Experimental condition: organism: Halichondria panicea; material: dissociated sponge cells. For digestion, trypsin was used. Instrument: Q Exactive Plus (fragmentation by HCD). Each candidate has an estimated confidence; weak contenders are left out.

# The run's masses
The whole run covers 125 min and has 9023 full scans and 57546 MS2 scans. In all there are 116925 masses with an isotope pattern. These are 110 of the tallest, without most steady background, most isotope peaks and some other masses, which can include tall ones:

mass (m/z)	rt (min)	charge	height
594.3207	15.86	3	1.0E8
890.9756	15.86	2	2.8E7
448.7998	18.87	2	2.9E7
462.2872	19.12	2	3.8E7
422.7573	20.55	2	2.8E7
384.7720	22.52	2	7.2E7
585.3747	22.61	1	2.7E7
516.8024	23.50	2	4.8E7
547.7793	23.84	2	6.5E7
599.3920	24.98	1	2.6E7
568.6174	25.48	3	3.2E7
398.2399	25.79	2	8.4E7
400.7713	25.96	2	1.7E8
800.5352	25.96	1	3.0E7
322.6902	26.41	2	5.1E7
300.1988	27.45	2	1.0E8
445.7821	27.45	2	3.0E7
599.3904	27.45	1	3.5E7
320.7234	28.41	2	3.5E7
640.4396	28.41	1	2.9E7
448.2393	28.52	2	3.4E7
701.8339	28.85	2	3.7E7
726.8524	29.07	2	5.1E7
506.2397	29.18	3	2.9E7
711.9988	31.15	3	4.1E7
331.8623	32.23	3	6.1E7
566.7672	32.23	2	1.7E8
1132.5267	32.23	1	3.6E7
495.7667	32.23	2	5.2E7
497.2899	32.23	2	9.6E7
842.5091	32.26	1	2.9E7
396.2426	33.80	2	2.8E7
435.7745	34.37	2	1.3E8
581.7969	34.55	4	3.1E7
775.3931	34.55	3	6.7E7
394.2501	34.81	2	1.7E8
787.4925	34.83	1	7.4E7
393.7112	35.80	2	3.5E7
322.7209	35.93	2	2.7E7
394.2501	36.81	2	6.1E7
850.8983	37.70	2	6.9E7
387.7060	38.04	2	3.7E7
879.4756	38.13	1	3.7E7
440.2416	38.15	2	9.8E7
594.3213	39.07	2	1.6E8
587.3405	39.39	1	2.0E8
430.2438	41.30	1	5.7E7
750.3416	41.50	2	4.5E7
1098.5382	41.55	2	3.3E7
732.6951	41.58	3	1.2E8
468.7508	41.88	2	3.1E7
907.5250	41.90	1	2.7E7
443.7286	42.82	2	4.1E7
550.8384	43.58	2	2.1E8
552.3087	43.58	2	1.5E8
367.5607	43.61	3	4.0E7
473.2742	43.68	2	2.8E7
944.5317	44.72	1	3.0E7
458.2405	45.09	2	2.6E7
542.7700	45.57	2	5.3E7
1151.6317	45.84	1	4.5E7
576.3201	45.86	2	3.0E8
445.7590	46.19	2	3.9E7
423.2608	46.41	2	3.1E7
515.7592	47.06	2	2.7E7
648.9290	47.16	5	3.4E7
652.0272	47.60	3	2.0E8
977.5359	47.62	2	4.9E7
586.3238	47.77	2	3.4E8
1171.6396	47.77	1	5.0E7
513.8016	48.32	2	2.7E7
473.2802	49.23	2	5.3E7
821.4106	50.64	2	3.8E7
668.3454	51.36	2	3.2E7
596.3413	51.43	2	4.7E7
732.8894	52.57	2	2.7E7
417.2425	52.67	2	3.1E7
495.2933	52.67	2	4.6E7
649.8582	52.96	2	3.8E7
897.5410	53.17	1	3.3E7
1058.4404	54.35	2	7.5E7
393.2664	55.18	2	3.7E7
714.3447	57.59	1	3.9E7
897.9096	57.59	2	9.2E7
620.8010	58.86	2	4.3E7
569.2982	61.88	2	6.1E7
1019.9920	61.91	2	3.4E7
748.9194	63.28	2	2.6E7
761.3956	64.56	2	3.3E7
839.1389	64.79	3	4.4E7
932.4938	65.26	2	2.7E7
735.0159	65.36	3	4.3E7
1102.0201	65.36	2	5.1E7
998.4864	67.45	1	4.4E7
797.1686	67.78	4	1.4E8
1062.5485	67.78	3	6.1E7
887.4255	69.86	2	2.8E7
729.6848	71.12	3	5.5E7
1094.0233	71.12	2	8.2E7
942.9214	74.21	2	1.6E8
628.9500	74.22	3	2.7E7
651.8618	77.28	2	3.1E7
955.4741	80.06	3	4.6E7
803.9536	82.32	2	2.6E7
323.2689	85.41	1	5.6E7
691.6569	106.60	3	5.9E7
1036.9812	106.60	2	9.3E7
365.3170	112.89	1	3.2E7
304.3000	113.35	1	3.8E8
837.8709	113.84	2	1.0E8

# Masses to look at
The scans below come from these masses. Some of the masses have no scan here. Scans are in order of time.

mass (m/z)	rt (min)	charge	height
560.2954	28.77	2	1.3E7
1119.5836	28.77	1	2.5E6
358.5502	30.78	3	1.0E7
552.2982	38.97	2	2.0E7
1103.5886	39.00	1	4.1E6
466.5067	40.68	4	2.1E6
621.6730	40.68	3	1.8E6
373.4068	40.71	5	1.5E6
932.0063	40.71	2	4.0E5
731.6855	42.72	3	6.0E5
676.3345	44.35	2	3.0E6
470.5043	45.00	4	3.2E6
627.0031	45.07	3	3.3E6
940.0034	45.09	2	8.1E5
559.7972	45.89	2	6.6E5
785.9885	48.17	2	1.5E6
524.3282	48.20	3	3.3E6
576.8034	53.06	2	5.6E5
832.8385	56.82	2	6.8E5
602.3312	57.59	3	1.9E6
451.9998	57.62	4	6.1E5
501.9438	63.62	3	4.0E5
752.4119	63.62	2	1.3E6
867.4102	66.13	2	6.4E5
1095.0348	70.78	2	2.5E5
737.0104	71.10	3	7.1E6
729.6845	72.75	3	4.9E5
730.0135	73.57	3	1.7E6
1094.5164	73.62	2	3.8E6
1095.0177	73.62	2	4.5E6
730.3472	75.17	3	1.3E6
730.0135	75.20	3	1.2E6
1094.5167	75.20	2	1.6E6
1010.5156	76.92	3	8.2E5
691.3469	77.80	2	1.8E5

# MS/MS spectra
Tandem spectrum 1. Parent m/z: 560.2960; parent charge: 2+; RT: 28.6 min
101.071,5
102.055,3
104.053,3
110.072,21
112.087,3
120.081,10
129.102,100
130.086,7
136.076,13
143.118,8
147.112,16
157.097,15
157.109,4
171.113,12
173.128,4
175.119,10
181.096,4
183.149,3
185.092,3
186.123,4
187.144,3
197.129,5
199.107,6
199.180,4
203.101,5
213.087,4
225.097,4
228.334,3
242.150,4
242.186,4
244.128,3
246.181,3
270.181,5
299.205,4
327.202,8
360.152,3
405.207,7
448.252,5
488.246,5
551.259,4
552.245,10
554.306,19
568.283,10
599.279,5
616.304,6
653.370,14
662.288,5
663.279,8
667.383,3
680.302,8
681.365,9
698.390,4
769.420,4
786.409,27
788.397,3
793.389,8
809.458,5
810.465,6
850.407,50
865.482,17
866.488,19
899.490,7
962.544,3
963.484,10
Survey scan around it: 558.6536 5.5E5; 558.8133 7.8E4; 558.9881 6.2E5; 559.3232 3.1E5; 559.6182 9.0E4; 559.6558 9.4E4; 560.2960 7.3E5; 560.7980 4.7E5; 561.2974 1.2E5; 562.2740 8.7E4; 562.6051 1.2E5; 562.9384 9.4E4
Interpreted peaks: imm. Q at 101.07, imm. M at 104.05, a(2) at 129.10, y(1)-NH3 at 130.09, IG-CO internal at 143.12, y(1) at 147.11, b(2) at 157.10, IG internal at 171.11, LQ internal at 242.15, a(3) at 242.19, y(2)-NH3 at 244.13, b(3) at 270.18, a(4) at 299.21, b(4) at 327.20, y(4) at 405.21, y(5)-CH4SO at 488.25, y(5) at 552.25, y(6)-CH4SO at 616.30, y(6)-H2O at 662.29, y(6)-NH3 at 663.28, y(6) at 680.30, y(8)-CH4SO at 786.41, y(7) at 793.39, y(8) at 850.41, y(9)-CH4SO at 899.49, y(9) at 963.48
Leading candidate: GVIGLQM(ox)GSNK
Chance of being right: 99%
Other contenders: n/a

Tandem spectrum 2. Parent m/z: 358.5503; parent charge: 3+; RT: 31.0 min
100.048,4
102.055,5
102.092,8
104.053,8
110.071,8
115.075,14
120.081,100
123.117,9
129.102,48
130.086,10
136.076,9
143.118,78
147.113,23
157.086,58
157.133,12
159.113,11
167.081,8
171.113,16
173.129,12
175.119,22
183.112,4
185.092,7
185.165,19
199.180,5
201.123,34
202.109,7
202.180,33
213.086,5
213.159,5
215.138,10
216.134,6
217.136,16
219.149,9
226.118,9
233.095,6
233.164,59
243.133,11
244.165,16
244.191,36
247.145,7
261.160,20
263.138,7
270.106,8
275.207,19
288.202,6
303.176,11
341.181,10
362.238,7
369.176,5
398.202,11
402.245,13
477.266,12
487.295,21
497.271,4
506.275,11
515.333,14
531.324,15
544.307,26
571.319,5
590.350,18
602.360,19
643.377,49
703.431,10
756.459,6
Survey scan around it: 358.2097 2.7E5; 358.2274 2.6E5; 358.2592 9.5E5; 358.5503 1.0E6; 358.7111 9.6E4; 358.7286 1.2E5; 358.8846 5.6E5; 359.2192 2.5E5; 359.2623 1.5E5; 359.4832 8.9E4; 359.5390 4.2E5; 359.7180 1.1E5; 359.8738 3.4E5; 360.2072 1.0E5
Interpreted peaks: y(1)-H2O at 129.10, y(1)-NH3 at 130.09, y(1) at 147.11, y(3)^2 at 159.11, y(2)-NH3 at 201.12, b(2) at 216.13, b(6) at 643.38
Leading candidate: KSDKIANVAK
Chance of being right: 80%
Other contenders: other (20%)

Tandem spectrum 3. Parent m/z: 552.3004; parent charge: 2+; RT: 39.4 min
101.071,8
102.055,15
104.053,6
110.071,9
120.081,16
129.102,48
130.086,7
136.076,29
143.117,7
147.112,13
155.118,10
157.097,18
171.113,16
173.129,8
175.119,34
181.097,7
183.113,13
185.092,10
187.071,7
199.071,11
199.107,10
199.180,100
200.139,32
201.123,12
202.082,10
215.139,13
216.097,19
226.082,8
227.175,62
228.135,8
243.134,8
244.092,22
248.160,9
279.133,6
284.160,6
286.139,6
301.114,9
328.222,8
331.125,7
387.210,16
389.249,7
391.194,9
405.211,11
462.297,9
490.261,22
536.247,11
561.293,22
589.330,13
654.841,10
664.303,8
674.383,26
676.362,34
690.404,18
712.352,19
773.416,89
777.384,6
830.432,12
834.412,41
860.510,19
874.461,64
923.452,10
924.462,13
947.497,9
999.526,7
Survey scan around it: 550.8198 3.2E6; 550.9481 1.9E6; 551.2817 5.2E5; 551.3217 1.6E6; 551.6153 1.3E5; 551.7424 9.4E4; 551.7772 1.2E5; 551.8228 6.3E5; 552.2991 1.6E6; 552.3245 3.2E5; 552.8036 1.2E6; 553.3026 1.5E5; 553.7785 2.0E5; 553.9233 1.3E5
Compared with scan 1, the neutral mass is about 15.99 Da lighter. Recurring here: that scan's b(2), y(1) and y(4). Shifted by that mass: that scan's y(5) to 536.25, y(6) to 664.30, y(7) to 777.38, y(8) to 834.41, y(9) to 947.50.
Interpreted peaks: imm. Q at 101.07, imm. M at 104.05, a(2) at 129.10, y(1)-NH3 at 130.09, y(1) at 147.11, b(2) at 157.10, y(4) at 405.21, y(5) at 536.25, y(6) at 664.30, y(7) at 777.38, y(8) at 834.41, y(9) at 947.50
Leading candidate: GVIGLQMGSNK
Chance of being right: 99%
Other contenders: n/a

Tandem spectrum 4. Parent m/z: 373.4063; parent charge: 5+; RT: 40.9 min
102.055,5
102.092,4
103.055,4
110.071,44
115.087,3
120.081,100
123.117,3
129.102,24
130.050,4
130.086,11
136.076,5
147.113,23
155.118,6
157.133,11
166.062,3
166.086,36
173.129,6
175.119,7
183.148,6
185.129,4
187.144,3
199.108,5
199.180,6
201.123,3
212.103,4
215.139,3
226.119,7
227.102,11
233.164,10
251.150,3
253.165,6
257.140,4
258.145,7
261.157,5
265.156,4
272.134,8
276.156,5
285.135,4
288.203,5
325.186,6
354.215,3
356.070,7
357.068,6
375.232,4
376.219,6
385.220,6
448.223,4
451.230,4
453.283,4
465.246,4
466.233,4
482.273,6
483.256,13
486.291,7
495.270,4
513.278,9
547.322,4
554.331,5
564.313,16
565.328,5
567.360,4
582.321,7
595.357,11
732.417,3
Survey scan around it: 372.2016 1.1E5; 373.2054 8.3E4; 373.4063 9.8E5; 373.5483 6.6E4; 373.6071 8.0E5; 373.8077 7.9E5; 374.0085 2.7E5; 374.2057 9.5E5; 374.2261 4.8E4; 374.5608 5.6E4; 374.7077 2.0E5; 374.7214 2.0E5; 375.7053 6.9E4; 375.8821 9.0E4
Interpreted peaks: imm. H at 110.07, imm. F at 120.08, y(1)-H2O at 129.10, y(1)-NH3 at 130.09, y(1) at 147.11, PN internal at 212.10, IH internal at 251.15, b(2)-NH3 at 253.17, y(4)^2 at 257.14, y(2)-NH3 at 258.15, RD internal at 272.13, HF internal at 285.14, y(3) at 376.22, b(3) at 385.22, b(4)-NH3 at 465.25, b(4) at 482.27, y(4)-H2O at 495.27, y(4) at 513.28, a(5) at 567.36, b(5) at 595.36, b(6) at 732.42
Leading candidate: IRDPIHFPNFIHTQK
Chance of being right: 99%
Other contenders: n/a

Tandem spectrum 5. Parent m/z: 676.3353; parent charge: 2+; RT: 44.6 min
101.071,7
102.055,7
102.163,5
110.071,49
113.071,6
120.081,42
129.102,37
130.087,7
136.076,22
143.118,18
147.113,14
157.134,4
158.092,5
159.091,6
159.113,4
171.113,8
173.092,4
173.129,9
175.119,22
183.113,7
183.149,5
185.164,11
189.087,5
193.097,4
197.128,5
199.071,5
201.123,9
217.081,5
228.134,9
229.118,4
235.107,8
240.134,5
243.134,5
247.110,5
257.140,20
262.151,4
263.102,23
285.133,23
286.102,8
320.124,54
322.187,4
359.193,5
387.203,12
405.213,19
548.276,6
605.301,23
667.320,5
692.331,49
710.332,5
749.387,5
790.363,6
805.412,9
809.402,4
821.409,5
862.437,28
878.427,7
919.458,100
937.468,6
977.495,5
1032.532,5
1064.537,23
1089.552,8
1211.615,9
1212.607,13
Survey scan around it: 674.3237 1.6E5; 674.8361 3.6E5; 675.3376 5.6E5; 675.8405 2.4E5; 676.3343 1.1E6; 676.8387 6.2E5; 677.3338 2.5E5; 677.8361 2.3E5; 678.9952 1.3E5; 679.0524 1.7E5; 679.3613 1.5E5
Interpreted peaks: imm. F at 120.08, GI-CO internal at 143.12, y(1)-NH3 at 158.09, GI internal at 171.11, AT internal at 173.09, LS-CO internal at 173.13, y(1) at 175.12, LS-H2O internal at 183.11, TS internal at 189.09, LS internal at 201.12, GIG internal at 228.13, a(2) at 235.11, y(2) at 262.15, b(2) at 263.10, b(3) at 320.12, y(6) at 548.28, y(7) at 605.30, y(8) at 692.33, y(9) at 805.41, y(10) at 862.44, y(11) at 919.46, y(12) at 1032.53
Leading candidate: FDGIGGLSGGGATSR
Chance of being right: 99%
Other contenders: n/a

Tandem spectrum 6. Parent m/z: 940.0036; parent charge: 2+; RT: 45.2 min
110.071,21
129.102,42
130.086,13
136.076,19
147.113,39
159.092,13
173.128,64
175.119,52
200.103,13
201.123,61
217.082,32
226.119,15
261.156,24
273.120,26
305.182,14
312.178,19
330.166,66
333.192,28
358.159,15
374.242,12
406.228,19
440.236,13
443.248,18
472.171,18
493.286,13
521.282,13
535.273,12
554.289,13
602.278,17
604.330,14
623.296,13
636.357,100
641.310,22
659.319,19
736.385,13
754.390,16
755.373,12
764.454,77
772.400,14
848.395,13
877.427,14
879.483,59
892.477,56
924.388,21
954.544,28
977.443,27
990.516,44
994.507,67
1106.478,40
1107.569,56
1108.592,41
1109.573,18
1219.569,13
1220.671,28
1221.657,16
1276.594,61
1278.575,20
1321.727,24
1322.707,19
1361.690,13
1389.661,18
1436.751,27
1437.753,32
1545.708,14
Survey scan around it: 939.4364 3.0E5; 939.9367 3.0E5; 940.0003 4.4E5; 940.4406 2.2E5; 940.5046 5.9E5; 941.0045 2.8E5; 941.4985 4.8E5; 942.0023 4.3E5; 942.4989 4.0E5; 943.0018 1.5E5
Interpreted peaks: imm. H at 110.07, a(2) at 173.13, y(1) at 175.12, b(2) at 201.12, DT internal at 217.08, y(2) at 312.18, b(3) at 330.17, ELD internal at 358.16, y(3) at 440.24, b(4) at 443.25, y(5) at 636.36, b(6)-H2O at 641.31, b(6) at 659.32, b(7)-H2O at 754.39, y(6) at 764.45, b(7) at 772.40, y(7) at 879.48, y(8) at 994.51, y(10) at 1220.67, y(11) at 1321.73, y(12) at 1436.75, y(12) 13C at 1437.75
Leading candidate: TVELDTLLDDKPVQHR
Chance of being right: 99%
Other contenders: n/a

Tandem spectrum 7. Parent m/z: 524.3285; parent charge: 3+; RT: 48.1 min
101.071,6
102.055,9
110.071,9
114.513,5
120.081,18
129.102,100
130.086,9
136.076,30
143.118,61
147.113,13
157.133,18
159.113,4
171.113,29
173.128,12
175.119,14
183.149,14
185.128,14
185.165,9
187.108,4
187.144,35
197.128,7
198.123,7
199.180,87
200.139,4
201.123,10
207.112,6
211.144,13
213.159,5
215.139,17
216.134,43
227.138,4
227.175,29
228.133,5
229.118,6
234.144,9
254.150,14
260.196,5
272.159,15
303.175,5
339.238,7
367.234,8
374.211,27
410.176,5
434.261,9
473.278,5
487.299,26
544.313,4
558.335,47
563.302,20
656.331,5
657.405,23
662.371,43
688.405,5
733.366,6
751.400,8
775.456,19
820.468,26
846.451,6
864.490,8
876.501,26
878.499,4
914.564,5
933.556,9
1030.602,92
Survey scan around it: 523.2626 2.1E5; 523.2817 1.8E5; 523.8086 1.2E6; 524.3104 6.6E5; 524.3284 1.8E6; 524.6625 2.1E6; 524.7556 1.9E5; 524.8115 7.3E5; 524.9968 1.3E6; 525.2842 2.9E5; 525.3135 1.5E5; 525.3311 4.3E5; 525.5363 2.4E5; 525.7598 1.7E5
Interpreted peaks: imm. Q at 101.07, imm. Y at 136.08, y(1) at 175.12, a(2) at 199.18, b(2) at 227.18, y(2) at 303.18, KPL internal at 339.24, y(3) at 374.21, PLYV internal at 473.28, y(4) at 487.30, PLYVA internal at 544.31, y(5) at 558.34, y(6) at 657.41, y(7) at 820.47, b(8) at 914.56, y(8) at 933.56, y(9) at 1030.60
Leading candidate: IIVSKPLYVALAQR
Chance of being right: 99%
Other contenders: n/a

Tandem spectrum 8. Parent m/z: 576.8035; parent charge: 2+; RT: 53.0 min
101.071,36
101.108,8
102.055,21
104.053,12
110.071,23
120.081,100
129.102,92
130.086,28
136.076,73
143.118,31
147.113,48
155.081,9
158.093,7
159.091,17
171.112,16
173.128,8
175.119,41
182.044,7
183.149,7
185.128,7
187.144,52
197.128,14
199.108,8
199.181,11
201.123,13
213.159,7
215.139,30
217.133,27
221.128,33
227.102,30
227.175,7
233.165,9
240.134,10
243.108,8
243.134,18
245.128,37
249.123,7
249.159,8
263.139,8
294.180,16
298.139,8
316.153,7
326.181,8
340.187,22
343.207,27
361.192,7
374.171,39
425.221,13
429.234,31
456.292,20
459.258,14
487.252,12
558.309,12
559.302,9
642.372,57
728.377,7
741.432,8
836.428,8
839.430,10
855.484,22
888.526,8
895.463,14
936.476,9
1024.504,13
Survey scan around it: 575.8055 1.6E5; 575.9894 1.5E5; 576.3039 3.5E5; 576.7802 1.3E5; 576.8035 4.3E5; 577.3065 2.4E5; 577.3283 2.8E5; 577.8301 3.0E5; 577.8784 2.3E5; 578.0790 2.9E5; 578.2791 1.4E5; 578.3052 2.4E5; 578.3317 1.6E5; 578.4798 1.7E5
Interpreted peaks: a(1) at 101.11, imm. E at 102.06, imm. M at 104.05, imm. F at 120.08, y(1)-H2O at 129.10, y(1)-NH3 at 130.09, y(1) at 147.11, b(2)-H2O at 240.13, y(2) at 294.18, LEM internal at 374.17, y(3) at 425.22, b(6) at 728.38, y(7) at 895.46, y(8) at 1024.50
Leading candidate: KEDLLEMFK
Chance of being right: 85%
Other contenders: other (15%)

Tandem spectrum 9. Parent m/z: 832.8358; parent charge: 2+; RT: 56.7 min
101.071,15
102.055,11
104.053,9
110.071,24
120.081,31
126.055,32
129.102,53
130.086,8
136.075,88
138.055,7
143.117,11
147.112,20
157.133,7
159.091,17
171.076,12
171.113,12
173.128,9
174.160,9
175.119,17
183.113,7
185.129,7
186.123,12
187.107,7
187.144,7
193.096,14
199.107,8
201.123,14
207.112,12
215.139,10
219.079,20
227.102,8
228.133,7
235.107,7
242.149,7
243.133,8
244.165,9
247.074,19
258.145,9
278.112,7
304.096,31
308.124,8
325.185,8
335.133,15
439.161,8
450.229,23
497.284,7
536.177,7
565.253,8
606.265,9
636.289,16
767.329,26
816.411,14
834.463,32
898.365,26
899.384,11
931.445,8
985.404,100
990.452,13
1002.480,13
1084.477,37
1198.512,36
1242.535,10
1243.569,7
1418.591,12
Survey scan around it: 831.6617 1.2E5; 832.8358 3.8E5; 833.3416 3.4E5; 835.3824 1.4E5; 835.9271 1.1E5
Interpreted peaks: imm. M at 104.05, imm. Y at 136.08, y(1) at 175.12, VS internal at 187.11, a(2) at 219.08, b(2) at 247.07, YN internal at 278.11, b(3) at 304.10, GYN internal at 335.13, y(4) at 450.23, y(5) at 565.25, y(6) at 636.29, y(7) at 767.33, y(8) at 898.37, y(9) at 985.40, y(10) at 1084.48, y(11) at 1198.51, y(13) at 1418.59
Leading candidate: DMGYNVSMMADSTSR
Chance of being right: 90%
Other contenders: n/a

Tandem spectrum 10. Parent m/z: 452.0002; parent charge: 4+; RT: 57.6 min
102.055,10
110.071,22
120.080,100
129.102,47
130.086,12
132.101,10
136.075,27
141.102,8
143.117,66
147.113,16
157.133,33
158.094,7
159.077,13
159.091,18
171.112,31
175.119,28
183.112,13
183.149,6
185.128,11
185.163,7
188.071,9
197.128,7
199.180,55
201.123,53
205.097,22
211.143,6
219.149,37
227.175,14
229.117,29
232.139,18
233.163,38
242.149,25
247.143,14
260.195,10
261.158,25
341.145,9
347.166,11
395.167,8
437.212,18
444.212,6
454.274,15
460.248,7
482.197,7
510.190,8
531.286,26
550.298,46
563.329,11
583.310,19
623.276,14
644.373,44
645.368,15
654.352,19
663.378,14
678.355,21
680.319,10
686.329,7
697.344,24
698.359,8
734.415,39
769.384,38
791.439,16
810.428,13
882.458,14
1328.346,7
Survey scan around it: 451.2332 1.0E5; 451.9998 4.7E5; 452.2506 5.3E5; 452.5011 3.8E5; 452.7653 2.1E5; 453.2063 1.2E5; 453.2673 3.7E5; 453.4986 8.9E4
Interpreted peaks: imm. E at 102.06, imm. H at 110.07, y(1)-H2O at 129.10, y(1)-NH3 at 130.09, y(1) at 147.11, a(2) at 201.12, b(2) at 229.12, y(2) at 260.20, PEN internal at 341.15, EAGH internal at 395.17, b(4) at 454.27, b(5) at 583.31, y(6) at 654.35, b(6)-NH3 at 680.32, b(6) at 697.34, y(7) at 769.38, b(7) at 810.43, y(8) at 882.46
Leading candidate: DLKPENILLDEAGHIK
Chance of being right: 99%
Other contenders: n/a

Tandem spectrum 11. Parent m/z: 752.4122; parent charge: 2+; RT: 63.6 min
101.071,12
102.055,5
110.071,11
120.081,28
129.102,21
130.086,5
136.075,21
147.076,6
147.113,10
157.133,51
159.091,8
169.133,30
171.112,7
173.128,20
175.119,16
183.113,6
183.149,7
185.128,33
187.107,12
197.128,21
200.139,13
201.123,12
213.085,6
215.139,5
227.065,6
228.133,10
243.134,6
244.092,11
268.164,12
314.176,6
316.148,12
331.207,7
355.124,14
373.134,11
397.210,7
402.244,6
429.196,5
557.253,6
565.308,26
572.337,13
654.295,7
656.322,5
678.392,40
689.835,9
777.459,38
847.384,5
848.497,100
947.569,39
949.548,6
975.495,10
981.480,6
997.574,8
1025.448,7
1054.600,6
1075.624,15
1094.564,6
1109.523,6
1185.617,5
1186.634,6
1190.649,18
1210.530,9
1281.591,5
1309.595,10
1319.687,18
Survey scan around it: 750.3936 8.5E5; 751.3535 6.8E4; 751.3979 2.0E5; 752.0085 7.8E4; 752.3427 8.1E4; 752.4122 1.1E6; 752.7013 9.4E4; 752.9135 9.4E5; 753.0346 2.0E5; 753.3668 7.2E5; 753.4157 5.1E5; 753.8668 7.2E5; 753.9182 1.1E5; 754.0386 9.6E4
Interpreted peaks: imm. Q at 101.07, imm. E at 102.06, imm. F at 120.08, b(2) at 171.11, y(1) at 175.12, y(3) at 331.21, b(4) at 429.20, b(5) at 557.25, y(5) at 565.31, b(6) at 656.32, y(6) at 678.39, y(7) at 777.46, y(8) at 848.50, y(9) at 947.57, y(10) at 1075.62
Leading candidate: AVEEQVAVIFSGVR
Chance of being right: 99%
Other contenders: n/a

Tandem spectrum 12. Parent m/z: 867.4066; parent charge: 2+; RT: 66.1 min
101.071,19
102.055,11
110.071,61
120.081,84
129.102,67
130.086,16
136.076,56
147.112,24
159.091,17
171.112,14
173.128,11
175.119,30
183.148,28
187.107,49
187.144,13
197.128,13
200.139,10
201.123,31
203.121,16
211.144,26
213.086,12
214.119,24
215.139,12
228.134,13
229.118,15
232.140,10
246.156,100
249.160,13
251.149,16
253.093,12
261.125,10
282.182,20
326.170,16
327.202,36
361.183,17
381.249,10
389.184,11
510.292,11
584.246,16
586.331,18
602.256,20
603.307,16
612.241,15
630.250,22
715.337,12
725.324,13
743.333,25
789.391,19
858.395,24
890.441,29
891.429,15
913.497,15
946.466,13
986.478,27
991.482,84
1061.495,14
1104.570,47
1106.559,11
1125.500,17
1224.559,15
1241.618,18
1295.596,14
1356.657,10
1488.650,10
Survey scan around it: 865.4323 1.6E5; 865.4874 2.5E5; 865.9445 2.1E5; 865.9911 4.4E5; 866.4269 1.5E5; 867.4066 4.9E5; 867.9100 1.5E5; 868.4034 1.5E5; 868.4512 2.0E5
Interpreted peaks: a(1) at 102.06, imm. H at 110.07, imm. F at 120.08, imm. W at 159.09, y(1) at 175.12, LT-CO internal at 187.14, LT-H2O internal at 197.13, b(2)-H2O at 213.09, LT internal at 215.14, y(2) at 246.16, HL internal at 251.15, N(deam)H internal at 253.09, y(3) at 361.18, TTW internal at 389.18, a(5) at 602.26, y(5) at 603.31, b(5)-H2O at 612.24, b(5) at 630.25, a(6) at 715.34, b(6)-H2O at 725.32, b(6) at 743.33, y(6) at 789.39, precursor-H2O^2 at 858.40, y(7) at 890.44, y(8) at 991.48, y(9) at 1104.57, y(10) at 1241.62, y(11) at 1356.66, b(12) at 1488.65
Leading candidate: ETFN(deam)HLTTWLEDAR
Chance of being right: 99%
Other contenders: n/a

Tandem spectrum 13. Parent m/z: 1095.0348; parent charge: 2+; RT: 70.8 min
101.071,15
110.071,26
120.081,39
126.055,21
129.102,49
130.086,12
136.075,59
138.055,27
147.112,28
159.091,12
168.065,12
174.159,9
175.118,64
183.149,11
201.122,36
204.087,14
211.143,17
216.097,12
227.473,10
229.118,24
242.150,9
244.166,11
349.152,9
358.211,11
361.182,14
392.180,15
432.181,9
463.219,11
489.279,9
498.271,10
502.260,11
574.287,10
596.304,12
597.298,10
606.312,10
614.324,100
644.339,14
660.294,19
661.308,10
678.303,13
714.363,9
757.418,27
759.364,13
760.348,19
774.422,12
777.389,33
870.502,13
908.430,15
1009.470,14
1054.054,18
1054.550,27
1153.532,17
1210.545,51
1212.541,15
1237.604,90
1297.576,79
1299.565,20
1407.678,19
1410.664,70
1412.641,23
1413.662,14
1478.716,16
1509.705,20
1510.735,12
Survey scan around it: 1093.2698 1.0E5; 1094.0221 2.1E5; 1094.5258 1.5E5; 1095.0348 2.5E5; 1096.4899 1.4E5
Interpreted peaks: imm. F at 120.08, imm. Y at 136.08, y(1) at 175.12, a(2) at 201.12, NT internal at 216.10, b(2) at 229.12, YAN internal at 349.15, b(3) at 392.18, b(4) at 463.22, y(6)-H2O at 596.30, y(6)-NH3 at 597.30, y(6) at 614.32, b(6)-H2O at 660.29, b(6) at 678.30, b(7)-H2O at 759.36, b(7)-NH3 at 760.35, b(7) at 777.39, y(8) at 908.43, y(9) at 1009.47, y(11) at 1153.53, y(12) at 1210.55, y(13) at 1297.58, y(14) at 1410.66
Leading candidate: DLYANTVLSGGSTM(ox)FPGLGDR via the M+2 peak
Chance of being right: 90%
Other contenders: n/a

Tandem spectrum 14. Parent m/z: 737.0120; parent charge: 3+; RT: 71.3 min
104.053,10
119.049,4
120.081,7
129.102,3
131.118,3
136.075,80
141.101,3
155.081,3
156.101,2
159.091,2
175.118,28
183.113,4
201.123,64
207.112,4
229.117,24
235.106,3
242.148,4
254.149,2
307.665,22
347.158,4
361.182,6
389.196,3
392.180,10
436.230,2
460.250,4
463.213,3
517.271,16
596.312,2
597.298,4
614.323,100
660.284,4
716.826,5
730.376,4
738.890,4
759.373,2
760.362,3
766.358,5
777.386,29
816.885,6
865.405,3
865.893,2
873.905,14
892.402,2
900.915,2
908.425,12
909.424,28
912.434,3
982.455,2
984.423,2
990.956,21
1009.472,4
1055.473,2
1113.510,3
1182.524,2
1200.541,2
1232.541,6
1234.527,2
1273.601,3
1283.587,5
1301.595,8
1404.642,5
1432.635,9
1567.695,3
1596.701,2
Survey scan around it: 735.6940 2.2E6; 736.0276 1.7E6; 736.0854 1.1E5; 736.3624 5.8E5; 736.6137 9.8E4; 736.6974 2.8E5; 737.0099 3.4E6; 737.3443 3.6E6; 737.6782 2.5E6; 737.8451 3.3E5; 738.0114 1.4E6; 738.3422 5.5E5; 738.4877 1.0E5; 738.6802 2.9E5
Interpreted peaks: none
Leading candidate: unidentified

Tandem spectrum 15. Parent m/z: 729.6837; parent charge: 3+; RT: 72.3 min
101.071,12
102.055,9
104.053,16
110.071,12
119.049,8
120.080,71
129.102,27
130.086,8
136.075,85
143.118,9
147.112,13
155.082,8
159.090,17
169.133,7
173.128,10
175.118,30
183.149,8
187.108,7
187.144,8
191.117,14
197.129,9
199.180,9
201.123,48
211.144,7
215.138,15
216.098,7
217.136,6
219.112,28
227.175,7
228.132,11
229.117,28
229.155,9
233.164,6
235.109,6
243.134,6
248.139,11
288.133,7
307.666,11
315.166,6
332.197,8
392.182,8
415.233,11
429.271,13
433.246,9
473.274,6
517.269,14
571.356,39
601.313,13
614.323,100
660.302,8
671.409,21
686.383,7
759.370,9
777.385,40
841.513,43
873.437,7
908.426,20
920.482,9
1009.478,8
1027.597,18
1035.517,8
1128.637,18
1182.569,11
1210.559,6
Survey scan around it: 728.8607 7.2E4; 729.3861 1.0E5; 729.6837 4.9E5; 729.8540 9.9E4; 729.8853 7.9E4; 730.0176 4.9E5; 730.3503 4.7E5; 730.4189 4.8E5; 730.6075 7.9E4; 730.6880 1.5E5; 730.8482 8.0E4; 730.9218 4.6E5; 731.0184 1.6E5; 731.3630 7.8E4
Interpreted peaks: imm. M at 104.05, imm. F at 120.08, imm. Y at 136.08, PG internal at 155.08, y(1) at 175.12, a(2) at 201.12, NT internal at 216.10, GLG internal at 228.13, b(2) at 229.12, YA internal at 235.11, y(6)^2 at 307.67, NTV internal at 315.17, b(3) at 392.18, FPGL internal at 415.23, y(5) at 517.27, y(6) at 614.32, b(6)-H2O at 660.30, b(7)-H2O at 759.37, b(7) at 777.39, b(8)-NH3 at 873.44, y(8) at 908.43, y(9) at 1009.48, y(12) at 1210.56
Leading candidate: DLYANTVLSGGSTM(ox)FPGLGDR
Chance of being right: 90%
Other contenders: n/a

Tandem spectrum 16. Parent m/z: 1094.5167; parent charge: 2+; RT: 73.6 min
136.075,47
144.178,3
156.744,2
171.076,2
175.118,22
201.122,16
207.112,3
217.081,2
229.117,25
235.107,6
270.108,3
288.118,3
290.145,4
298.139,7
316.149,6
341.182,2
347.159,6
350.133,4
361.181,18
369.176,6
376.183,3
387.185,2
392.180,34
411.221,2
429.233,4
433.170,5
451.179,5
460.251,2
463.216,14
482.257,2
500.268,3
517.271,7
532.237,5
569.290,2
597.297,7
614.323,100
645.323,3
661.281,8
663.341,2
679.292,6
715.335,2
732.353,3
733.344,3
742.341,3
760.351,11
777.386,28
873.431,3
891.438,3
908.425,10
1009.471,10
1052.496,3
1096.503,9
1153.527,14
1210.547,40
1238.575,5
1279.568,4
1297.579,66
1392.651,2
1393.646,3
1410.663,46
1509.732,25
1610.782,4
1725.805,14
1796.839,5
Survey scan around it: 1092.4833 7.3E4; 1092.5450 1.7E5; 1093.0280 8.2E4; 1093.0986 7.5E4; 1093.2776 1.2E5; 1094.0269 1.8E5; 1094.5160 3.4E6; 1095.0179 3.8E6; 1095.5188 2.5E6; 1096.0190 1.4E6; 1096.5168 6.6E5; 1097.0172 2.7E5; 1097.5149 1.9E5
Compared with scan 15, the neutral mass is about 0.99 Da heavier. Recurring here: scan 15's b(2), b(3), y(1), y(5), y(6), y(8), y(9) and y(12).
Interpreted peaks: imm. Y at 136.08, y(1) at 175.12, a(2) at 201.12, YA-CO internal at 207.11, N(deam)T internal at 217.08, b(2) at 229.12, YA internal at 235.11, AN(deam)T-H2O internal at 270.11, AN(deam)T internal at 288.12, y(2) at 290.15, N(deam)TV-H2O internal at 298.14, N(deam)TV internal at 316.15, YAN(deam) internal at 350.13, AN(deam)TV internal at 387.19, b(3) at 392.18, N(deam)TVL internal at 429.23, YAN(deam)T internal at 451.18, y(4) at 460.25, b(4) at 463.22, y(5) at 517.27, y(6)-NH3 at 597.30, y(6) at 614.32, b(6)-H2O at 661.28, b(6) at 679.29, b(7)-H2O at 760.35, b(8)-H2O at 873.43, b(8) at 891.44, y(8) at 908.43, y(9) at 1009.47, y(10) at 1096.50, y(11) at 1153.53, y(12) at 1210.55, y(13)-H2O at 1279.57, y(13) at 1297.58, y(14)-H2O at 1392.65, y(14)-NH3 at 1393.65, y(14) at 1410.66, y(15) at 1509.73, y(16) at 1610.78, y(17) at 1725.81, y(18) at 1796.84
Leading candidate: DLYAN(deam)TVLSGGSTM(ox)FPGLGDR
Chance of being right: 99%
Other contenders: n/a

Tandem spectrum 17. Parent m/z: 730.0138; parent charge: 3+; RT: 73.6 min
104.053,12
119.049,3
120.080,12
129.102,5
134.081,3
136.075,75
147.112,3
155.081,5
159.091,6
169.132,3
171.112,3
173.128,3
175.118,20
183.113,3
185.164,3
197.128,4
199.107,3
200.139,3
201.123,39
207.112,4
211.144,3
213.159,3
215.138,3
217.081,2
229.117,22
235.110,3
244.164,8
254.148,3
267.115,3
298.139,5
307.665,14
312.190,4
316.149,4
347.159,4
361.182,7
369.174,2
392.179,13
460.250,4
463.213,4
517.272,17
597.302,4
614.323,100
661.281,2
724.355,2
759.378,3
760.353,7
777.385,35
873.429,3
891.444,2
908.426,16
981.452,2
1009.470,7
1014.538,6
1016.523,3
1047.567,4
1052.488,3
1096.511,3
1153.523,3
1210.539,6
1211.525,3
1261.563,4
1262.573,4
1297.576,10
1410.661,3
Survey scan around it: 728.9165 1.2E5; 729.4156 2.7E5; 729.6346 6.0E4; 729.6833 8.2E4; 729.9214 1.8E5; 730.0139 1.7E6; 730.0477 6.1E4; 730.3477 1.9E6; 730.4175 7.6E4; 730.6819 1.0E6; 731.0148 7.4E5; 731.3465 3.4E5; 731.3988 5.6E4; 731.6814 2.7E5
The same neutral mass as scan 16, in a different charge state and at about the same time. The peaks in common include scan 16's y(6), y(8), y(9), y(10), y(11), y(12), y(13) and y(14).
Interpreted peaks: imm. M at 104.05, imm. F at 120.08, imm. Y at 136.08, PG internal at 155.08, GL internal at 171.11, y(1) at 175.12, VL-CO internal at 185.16, a(2) at 201.12, VL internal at 213.16, N(deam)T internal at 217.08, b(2) at 229.12, N(deam)TV-H2O internal at 298.14, y(6)^2 at 307.67, N(deam)TV internal at 316.15, b(3) at 392.18, y(4) at 460.25, b(4) at 463.21, y(5) at 517.27, y(6)-NH3 at 597.30, y(6) at 614.32, b(6)-H2O at 661.28, b(7)-H2O at 760.35, b(8)-H2O at 873.43, b(8) at 891.44, y(8) at 908.43, y(9) at 1009.47, y(10) at 1096.51, y(11) at 1153.52, y(12) at 1210.54, b(13)-H2O at 1262.57, y(13) at 1297.58, y(14) at 1410.66
Leading candidate: DLYAN(deam)TVLSGGSTM(ox)FPGLGDR
Chance of being right: 95%
Other contenders: n/a

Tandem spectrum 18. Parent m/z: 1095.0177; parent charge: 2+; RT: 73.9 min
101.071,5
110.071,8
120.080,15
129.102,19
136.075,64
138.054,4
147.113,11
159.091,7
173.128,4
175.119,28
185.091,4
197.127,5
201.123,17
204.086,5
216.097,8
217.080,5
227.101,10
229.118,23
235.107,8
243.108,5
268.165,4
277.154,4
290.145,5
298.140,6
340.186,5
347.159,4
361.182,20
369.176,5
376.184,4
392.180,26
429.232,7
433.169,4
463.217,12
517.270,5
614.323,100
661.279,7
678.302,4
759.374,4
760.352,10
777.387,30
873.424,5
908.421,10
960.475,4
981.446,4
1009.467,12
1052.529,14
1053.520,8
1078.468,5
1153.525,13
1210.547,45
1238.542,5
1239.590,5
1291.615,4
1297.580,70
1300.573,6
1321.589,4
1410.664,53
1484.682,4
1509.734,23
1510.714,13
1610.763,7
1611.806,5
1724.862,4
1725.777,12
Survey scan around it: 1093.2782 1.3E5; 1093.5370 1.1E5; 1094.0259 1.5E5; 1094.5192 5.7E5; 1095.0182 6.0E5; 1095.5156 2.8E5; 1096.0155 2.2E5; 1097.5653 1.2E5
Interpreted peaks: imm. F at 120.08, imm. Y at 136.08, y(1) at 175.12, a(2) at 201.12, NT internal at 216.10, b(2) at 229.12, YA internal at 235.11, PGL internal at 268.17, LY internal at 277.15, y(2) at 290.15, b(3) at 392.18, b(4) at 463.22, y(5) at 517.27, y(6) at 614.32, b(6)-NH3 at 661.28, b(6) at 678.30, b(7)-NH3 at 760.35, b(8)-NH3 at 873.42, y(8) at 908.42, y(9) at 1009.47, y(11) at 1153.53, y(12) at 1210.55, y(13) at 1297.58, y(14) at 1410.66, y(15) at 1509.73
Leading candidate: DLYANTVLSGGSTM(ox)FPGLGDR via the M+2 peak
Chance of being right: 55%
Other contenders: DLYAN(deam)TVLSGGSTM(ox)FPGLGDR via the M+1 peak (35%)
Deamidation and a 13C precursor both add about 1 Da.

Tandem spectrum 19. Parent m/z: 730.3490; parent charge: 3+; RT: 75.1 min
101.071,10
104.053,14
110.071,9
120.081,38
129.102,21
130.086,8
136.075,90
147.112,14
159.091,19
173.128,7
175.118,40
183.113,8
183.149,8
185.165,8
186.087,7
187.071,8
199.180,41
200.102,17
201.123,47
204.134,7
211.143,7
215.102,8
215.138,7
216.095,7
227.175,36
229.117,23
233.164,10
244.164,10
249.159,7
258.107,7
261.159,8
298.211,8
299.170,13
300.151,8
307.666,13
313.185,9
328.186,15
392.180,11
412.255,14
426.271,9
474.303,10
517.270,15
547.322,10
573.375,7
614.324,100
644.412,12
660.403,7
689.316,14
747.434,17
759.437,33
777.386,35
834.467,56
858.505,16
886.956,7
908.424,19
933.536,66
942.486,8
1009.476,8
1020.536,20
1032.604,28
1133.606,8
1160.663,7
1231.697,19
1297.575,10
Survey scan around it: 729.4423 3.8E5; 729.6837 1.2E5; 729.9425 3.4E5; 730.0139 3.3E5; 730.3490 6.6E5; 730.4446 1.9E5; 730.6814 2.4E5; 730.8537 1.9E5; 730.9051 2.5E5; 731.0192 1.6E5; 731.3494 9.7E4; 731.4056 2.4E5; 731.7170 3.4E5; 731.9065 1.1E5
Interpreted peaks: imm. M at 104.05, imm. F at 120.08, imm. Y at 136.08, y(1) at 175.12, a(2) at 201.12, b(2) at 229.12, y(6)^2 at 307.67, b(3) at 392.18, y(5) at 517.27, y(6) at 614.32, y(8) at 908.42, y(9) at 1009.48, y(13) at 1297.58
Leading candidate: DLYANTVLSGGSTM(ox)FPGLGDR via the M+2 peak
Chance of being right: 45%
Other contenders: DLYAN(deam)TVLSGGSTM(ox)FPGLGDR via the M+1 peak (40%)
Deamidation and a 13C precursor both add about 1 Da.

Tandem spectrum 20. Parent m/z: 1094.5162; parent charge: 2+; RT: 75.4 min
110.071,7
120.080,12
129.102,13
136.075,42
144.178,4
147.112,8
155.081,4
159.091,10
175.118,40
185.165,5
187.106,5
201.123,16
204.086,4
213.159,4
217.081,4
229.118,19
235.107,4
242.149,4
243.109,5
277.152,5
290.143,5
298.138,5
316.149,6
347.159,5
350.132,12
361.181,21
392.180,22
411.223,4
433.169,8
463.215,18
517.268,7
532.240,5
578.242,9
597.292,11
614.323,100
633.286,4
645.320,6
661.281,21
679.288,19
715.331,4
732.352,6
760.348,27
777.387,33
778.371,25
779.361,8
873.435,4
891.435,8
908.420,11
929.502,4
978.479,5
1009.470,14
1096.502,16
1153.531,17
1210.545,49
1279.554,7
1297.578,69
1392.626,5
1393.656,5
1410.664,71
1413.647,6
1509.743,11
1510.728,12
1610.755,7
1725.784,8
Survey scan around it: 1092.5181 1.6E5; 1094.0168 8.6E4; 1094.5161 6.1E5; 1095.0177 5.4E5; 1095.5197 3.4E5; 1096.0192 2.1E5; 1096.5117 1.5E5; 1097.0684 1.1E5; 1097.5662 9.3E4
The same precursor as scan 16, but 2 min later. Shared peaks include that scan's y(10), y(11), y(12), y(13), y(14), y(15), y(16) and y(17).
Interpreted peaks: imm. F at 120.08, imm. Y at 136.08, PG internal at 155.08, y(1) at 175.12, VL-CO internal at 185.17, a(2) at 201.12, VL internal at 213.16, N(deam)T internal at 217.08, b(2) at 229.12, YA internal at 235.11, LY internal at 277.15, y(2) at 290.14, N(deam)TV-H2O internal at 298.14, N(deam)TV internal at 316.15, y(3) at 347.16, YAN(deam) internal at 350.13, b(3) at 392.18, b(4) at 463.22, y(5) at 517.27, b(5) at 578.24, y(6)-NH3 at 597.29, y(6) at 614.32, b(6)-H2O at 661.28, b(6) at 679.29, b(7)-H2O at 760.35, b(8)-H2O at 873.44, b(8) at 891.44, y(8) at 908.42, b(9) at 978.48, y(9) at 1009.47, y(10) at 1096.50, y(11) at 1153.53, y(12) at 1210.55, y(13)-H2O at 1279.55, y(13) at 1297.58, y(14)-H2O at 1392.63, y(14) at 1410.66, y(15) at 1509.74, y(16) at 1610.76, y(17) at 1725.78
Leading candidate: DLYAN(deam)TVLSGGSTM(ox)FPGLGDR
Chance of being right: 99%
Other contenders: n/a

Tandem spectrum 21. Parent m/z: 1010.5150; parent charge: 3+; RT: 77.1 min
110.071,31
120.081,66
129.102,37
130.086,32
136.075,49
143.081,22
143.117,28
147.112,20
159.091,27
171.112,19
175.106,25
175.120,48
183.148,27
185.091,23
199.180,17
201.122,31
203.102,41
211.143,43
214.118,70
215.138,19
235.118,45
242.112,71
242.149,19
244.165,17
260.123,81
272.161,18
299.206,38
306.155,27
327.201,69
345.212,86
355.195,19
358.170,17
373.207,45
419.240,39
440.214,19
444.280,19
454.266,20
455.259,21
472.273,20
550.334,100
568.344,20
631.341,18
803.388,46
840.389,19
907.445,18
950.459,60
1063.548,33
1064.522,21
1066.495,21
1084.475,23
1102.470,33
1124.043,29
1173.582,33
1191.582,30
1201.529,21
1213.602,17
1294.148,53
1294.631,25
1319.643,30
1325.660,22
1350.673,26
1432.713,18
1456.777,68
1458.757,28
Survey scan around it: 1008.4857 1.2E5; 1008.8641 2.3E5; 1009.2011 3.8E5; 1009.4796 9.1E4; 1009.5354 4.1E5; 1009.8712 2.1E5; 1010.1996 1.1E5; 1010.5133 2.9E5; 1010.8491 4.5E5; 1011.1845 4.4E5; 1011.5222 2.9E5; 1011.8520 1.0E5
Interpreted peaks: imm. H at 110.07, imm. F at 120.08, imm. Y at 136.08, a(2) at 175.11, b(2)-H2O at 185.09, b(2) at 203.10, b(3)-H2O at 242.11, b(3) at 260.12, TGI internal at 272.16, PHA internal at 306.16, a(4) at 345.21, b(4)-H2O at 355.20, b(4) at 373.21, ALPH internal at 419.24, a(5) at 444.28, b(5)-H2O at 454.27, b(5) at 472.27, y(5) at 550.33, b(8)-H2O at 803.39, y(13) at 1456.78
Leading candidate: TTGIVFDSGDGVSHTVPIYEGYALPHAIL
Chance of being right: 60%
Other contenders: other (40%)

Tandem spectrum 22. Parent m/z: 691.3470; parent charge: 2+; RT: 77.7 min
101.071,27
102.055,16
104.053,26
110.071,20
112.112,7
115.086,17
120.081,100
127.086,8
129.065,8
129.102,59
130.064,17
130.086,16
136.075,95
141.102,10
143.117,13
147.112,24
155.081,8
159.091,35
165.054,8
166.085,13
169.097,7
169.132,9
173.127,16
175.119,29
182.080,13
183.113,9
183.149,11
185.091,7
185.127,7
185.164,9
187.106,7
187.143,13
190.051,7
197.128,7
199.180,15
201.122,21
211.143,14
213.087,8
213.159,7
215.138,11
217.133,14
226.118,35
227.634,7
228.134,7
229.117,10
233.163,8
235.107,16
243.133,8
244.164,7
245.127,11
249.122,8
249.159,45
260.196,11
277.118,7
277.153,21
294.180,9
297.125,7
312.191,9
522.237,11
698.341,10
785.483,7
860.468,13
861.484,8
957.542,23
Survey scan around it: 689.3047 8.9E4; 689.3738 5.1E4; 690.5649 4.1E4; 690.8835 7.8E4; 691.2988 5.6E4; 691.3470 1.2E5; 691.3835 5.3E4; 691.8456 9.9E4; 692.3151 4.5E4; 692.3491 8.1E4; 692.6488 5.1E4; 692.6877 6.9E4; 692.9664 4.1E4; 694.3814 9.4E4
Interpreted peaks: none
Leading candidate: unidentified

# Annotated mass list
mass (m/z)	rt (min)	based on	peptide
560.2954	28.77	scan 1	GVIGLQM(ox)GSNK
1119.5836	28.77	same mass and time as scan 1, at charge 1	GVIGLQM(ox)GSNK
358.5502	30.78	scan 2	KSDKIANVAK (uncertain)
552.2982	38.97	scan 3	GVIGLQMGSNK
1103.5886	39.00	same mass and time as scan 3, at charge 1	GVIGLQMGSNK
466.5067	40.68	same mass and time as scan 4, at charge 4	IRDPIHFPNFIHTQK
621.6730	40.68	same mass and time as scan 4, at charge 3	IRDPIHFPNFIHTQK
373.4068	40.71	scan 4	IRDPIHFPNFIHTQK
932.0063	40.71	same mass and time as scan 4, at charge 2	IRDPIHFPNFIHTQK
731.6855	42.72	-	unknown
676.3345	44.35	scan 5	FDGIGGLSGGGATSR
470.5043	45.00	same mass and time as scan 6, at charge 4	TVELDTLLDDKPVQHR
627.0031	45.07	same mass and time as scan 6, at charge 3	TVELDTLLDDKPVQHR
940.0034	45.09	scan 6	TVELDTLLDDKPVQHR
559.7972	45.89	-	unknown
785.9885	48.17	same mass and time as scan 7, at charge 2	IIVSKPLYVALAQR
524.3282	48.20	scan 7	IIVSKPLYVALAQR
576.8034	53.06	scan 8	KEDLLEMFK
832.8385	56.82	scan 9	DMGYNVSMMADSTSR
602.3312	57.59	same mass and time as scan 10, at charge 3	DLKPENILLDEAGHIK
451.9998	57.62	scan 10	DLKPENILLDEAGHIK
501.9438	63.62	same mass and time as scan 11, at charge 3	AVEEQVAVIFSGVR
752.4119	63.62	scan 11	AVEEQVAVIFSGVR
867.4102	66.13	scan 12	ETFN(deam)HLTTWLEDAR
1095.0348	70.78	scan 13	DLYANTVLSGGSTM(ox)FPGLGDR via the M+2 peak
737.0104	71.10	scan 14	unknown
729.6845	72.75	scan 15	DLYANTVLSGGSTM(ox)FPGLGDR
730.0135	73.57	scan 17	DLYAN(deam)TVLSGGSTM(ox)FPGLGDR
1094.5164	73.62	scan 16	DLYAN(deam)TVLSGGSTM(ox)FPGLGDR
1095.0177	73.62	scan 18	DLYANTVLSGGSTM(ox)FPGLGDR via the M+2 peak (uncertain)
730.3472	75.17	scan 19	DLYANTVLSGGSTM(ox)FPGLGDR via the M+2 peak (uncertain)
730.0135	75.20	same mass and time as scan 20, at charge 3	DLYAN(deam)TVLSGGSTM(ox)FPGLGDR
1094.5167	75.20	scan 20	DLYAN(deam)TVLSGGSTM(ox)FPGLGDR
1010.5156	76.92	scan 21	TTGIVFDSGDGVSHTVPIYEGYALPHAIL (uncertain)
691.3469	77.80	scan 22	unknown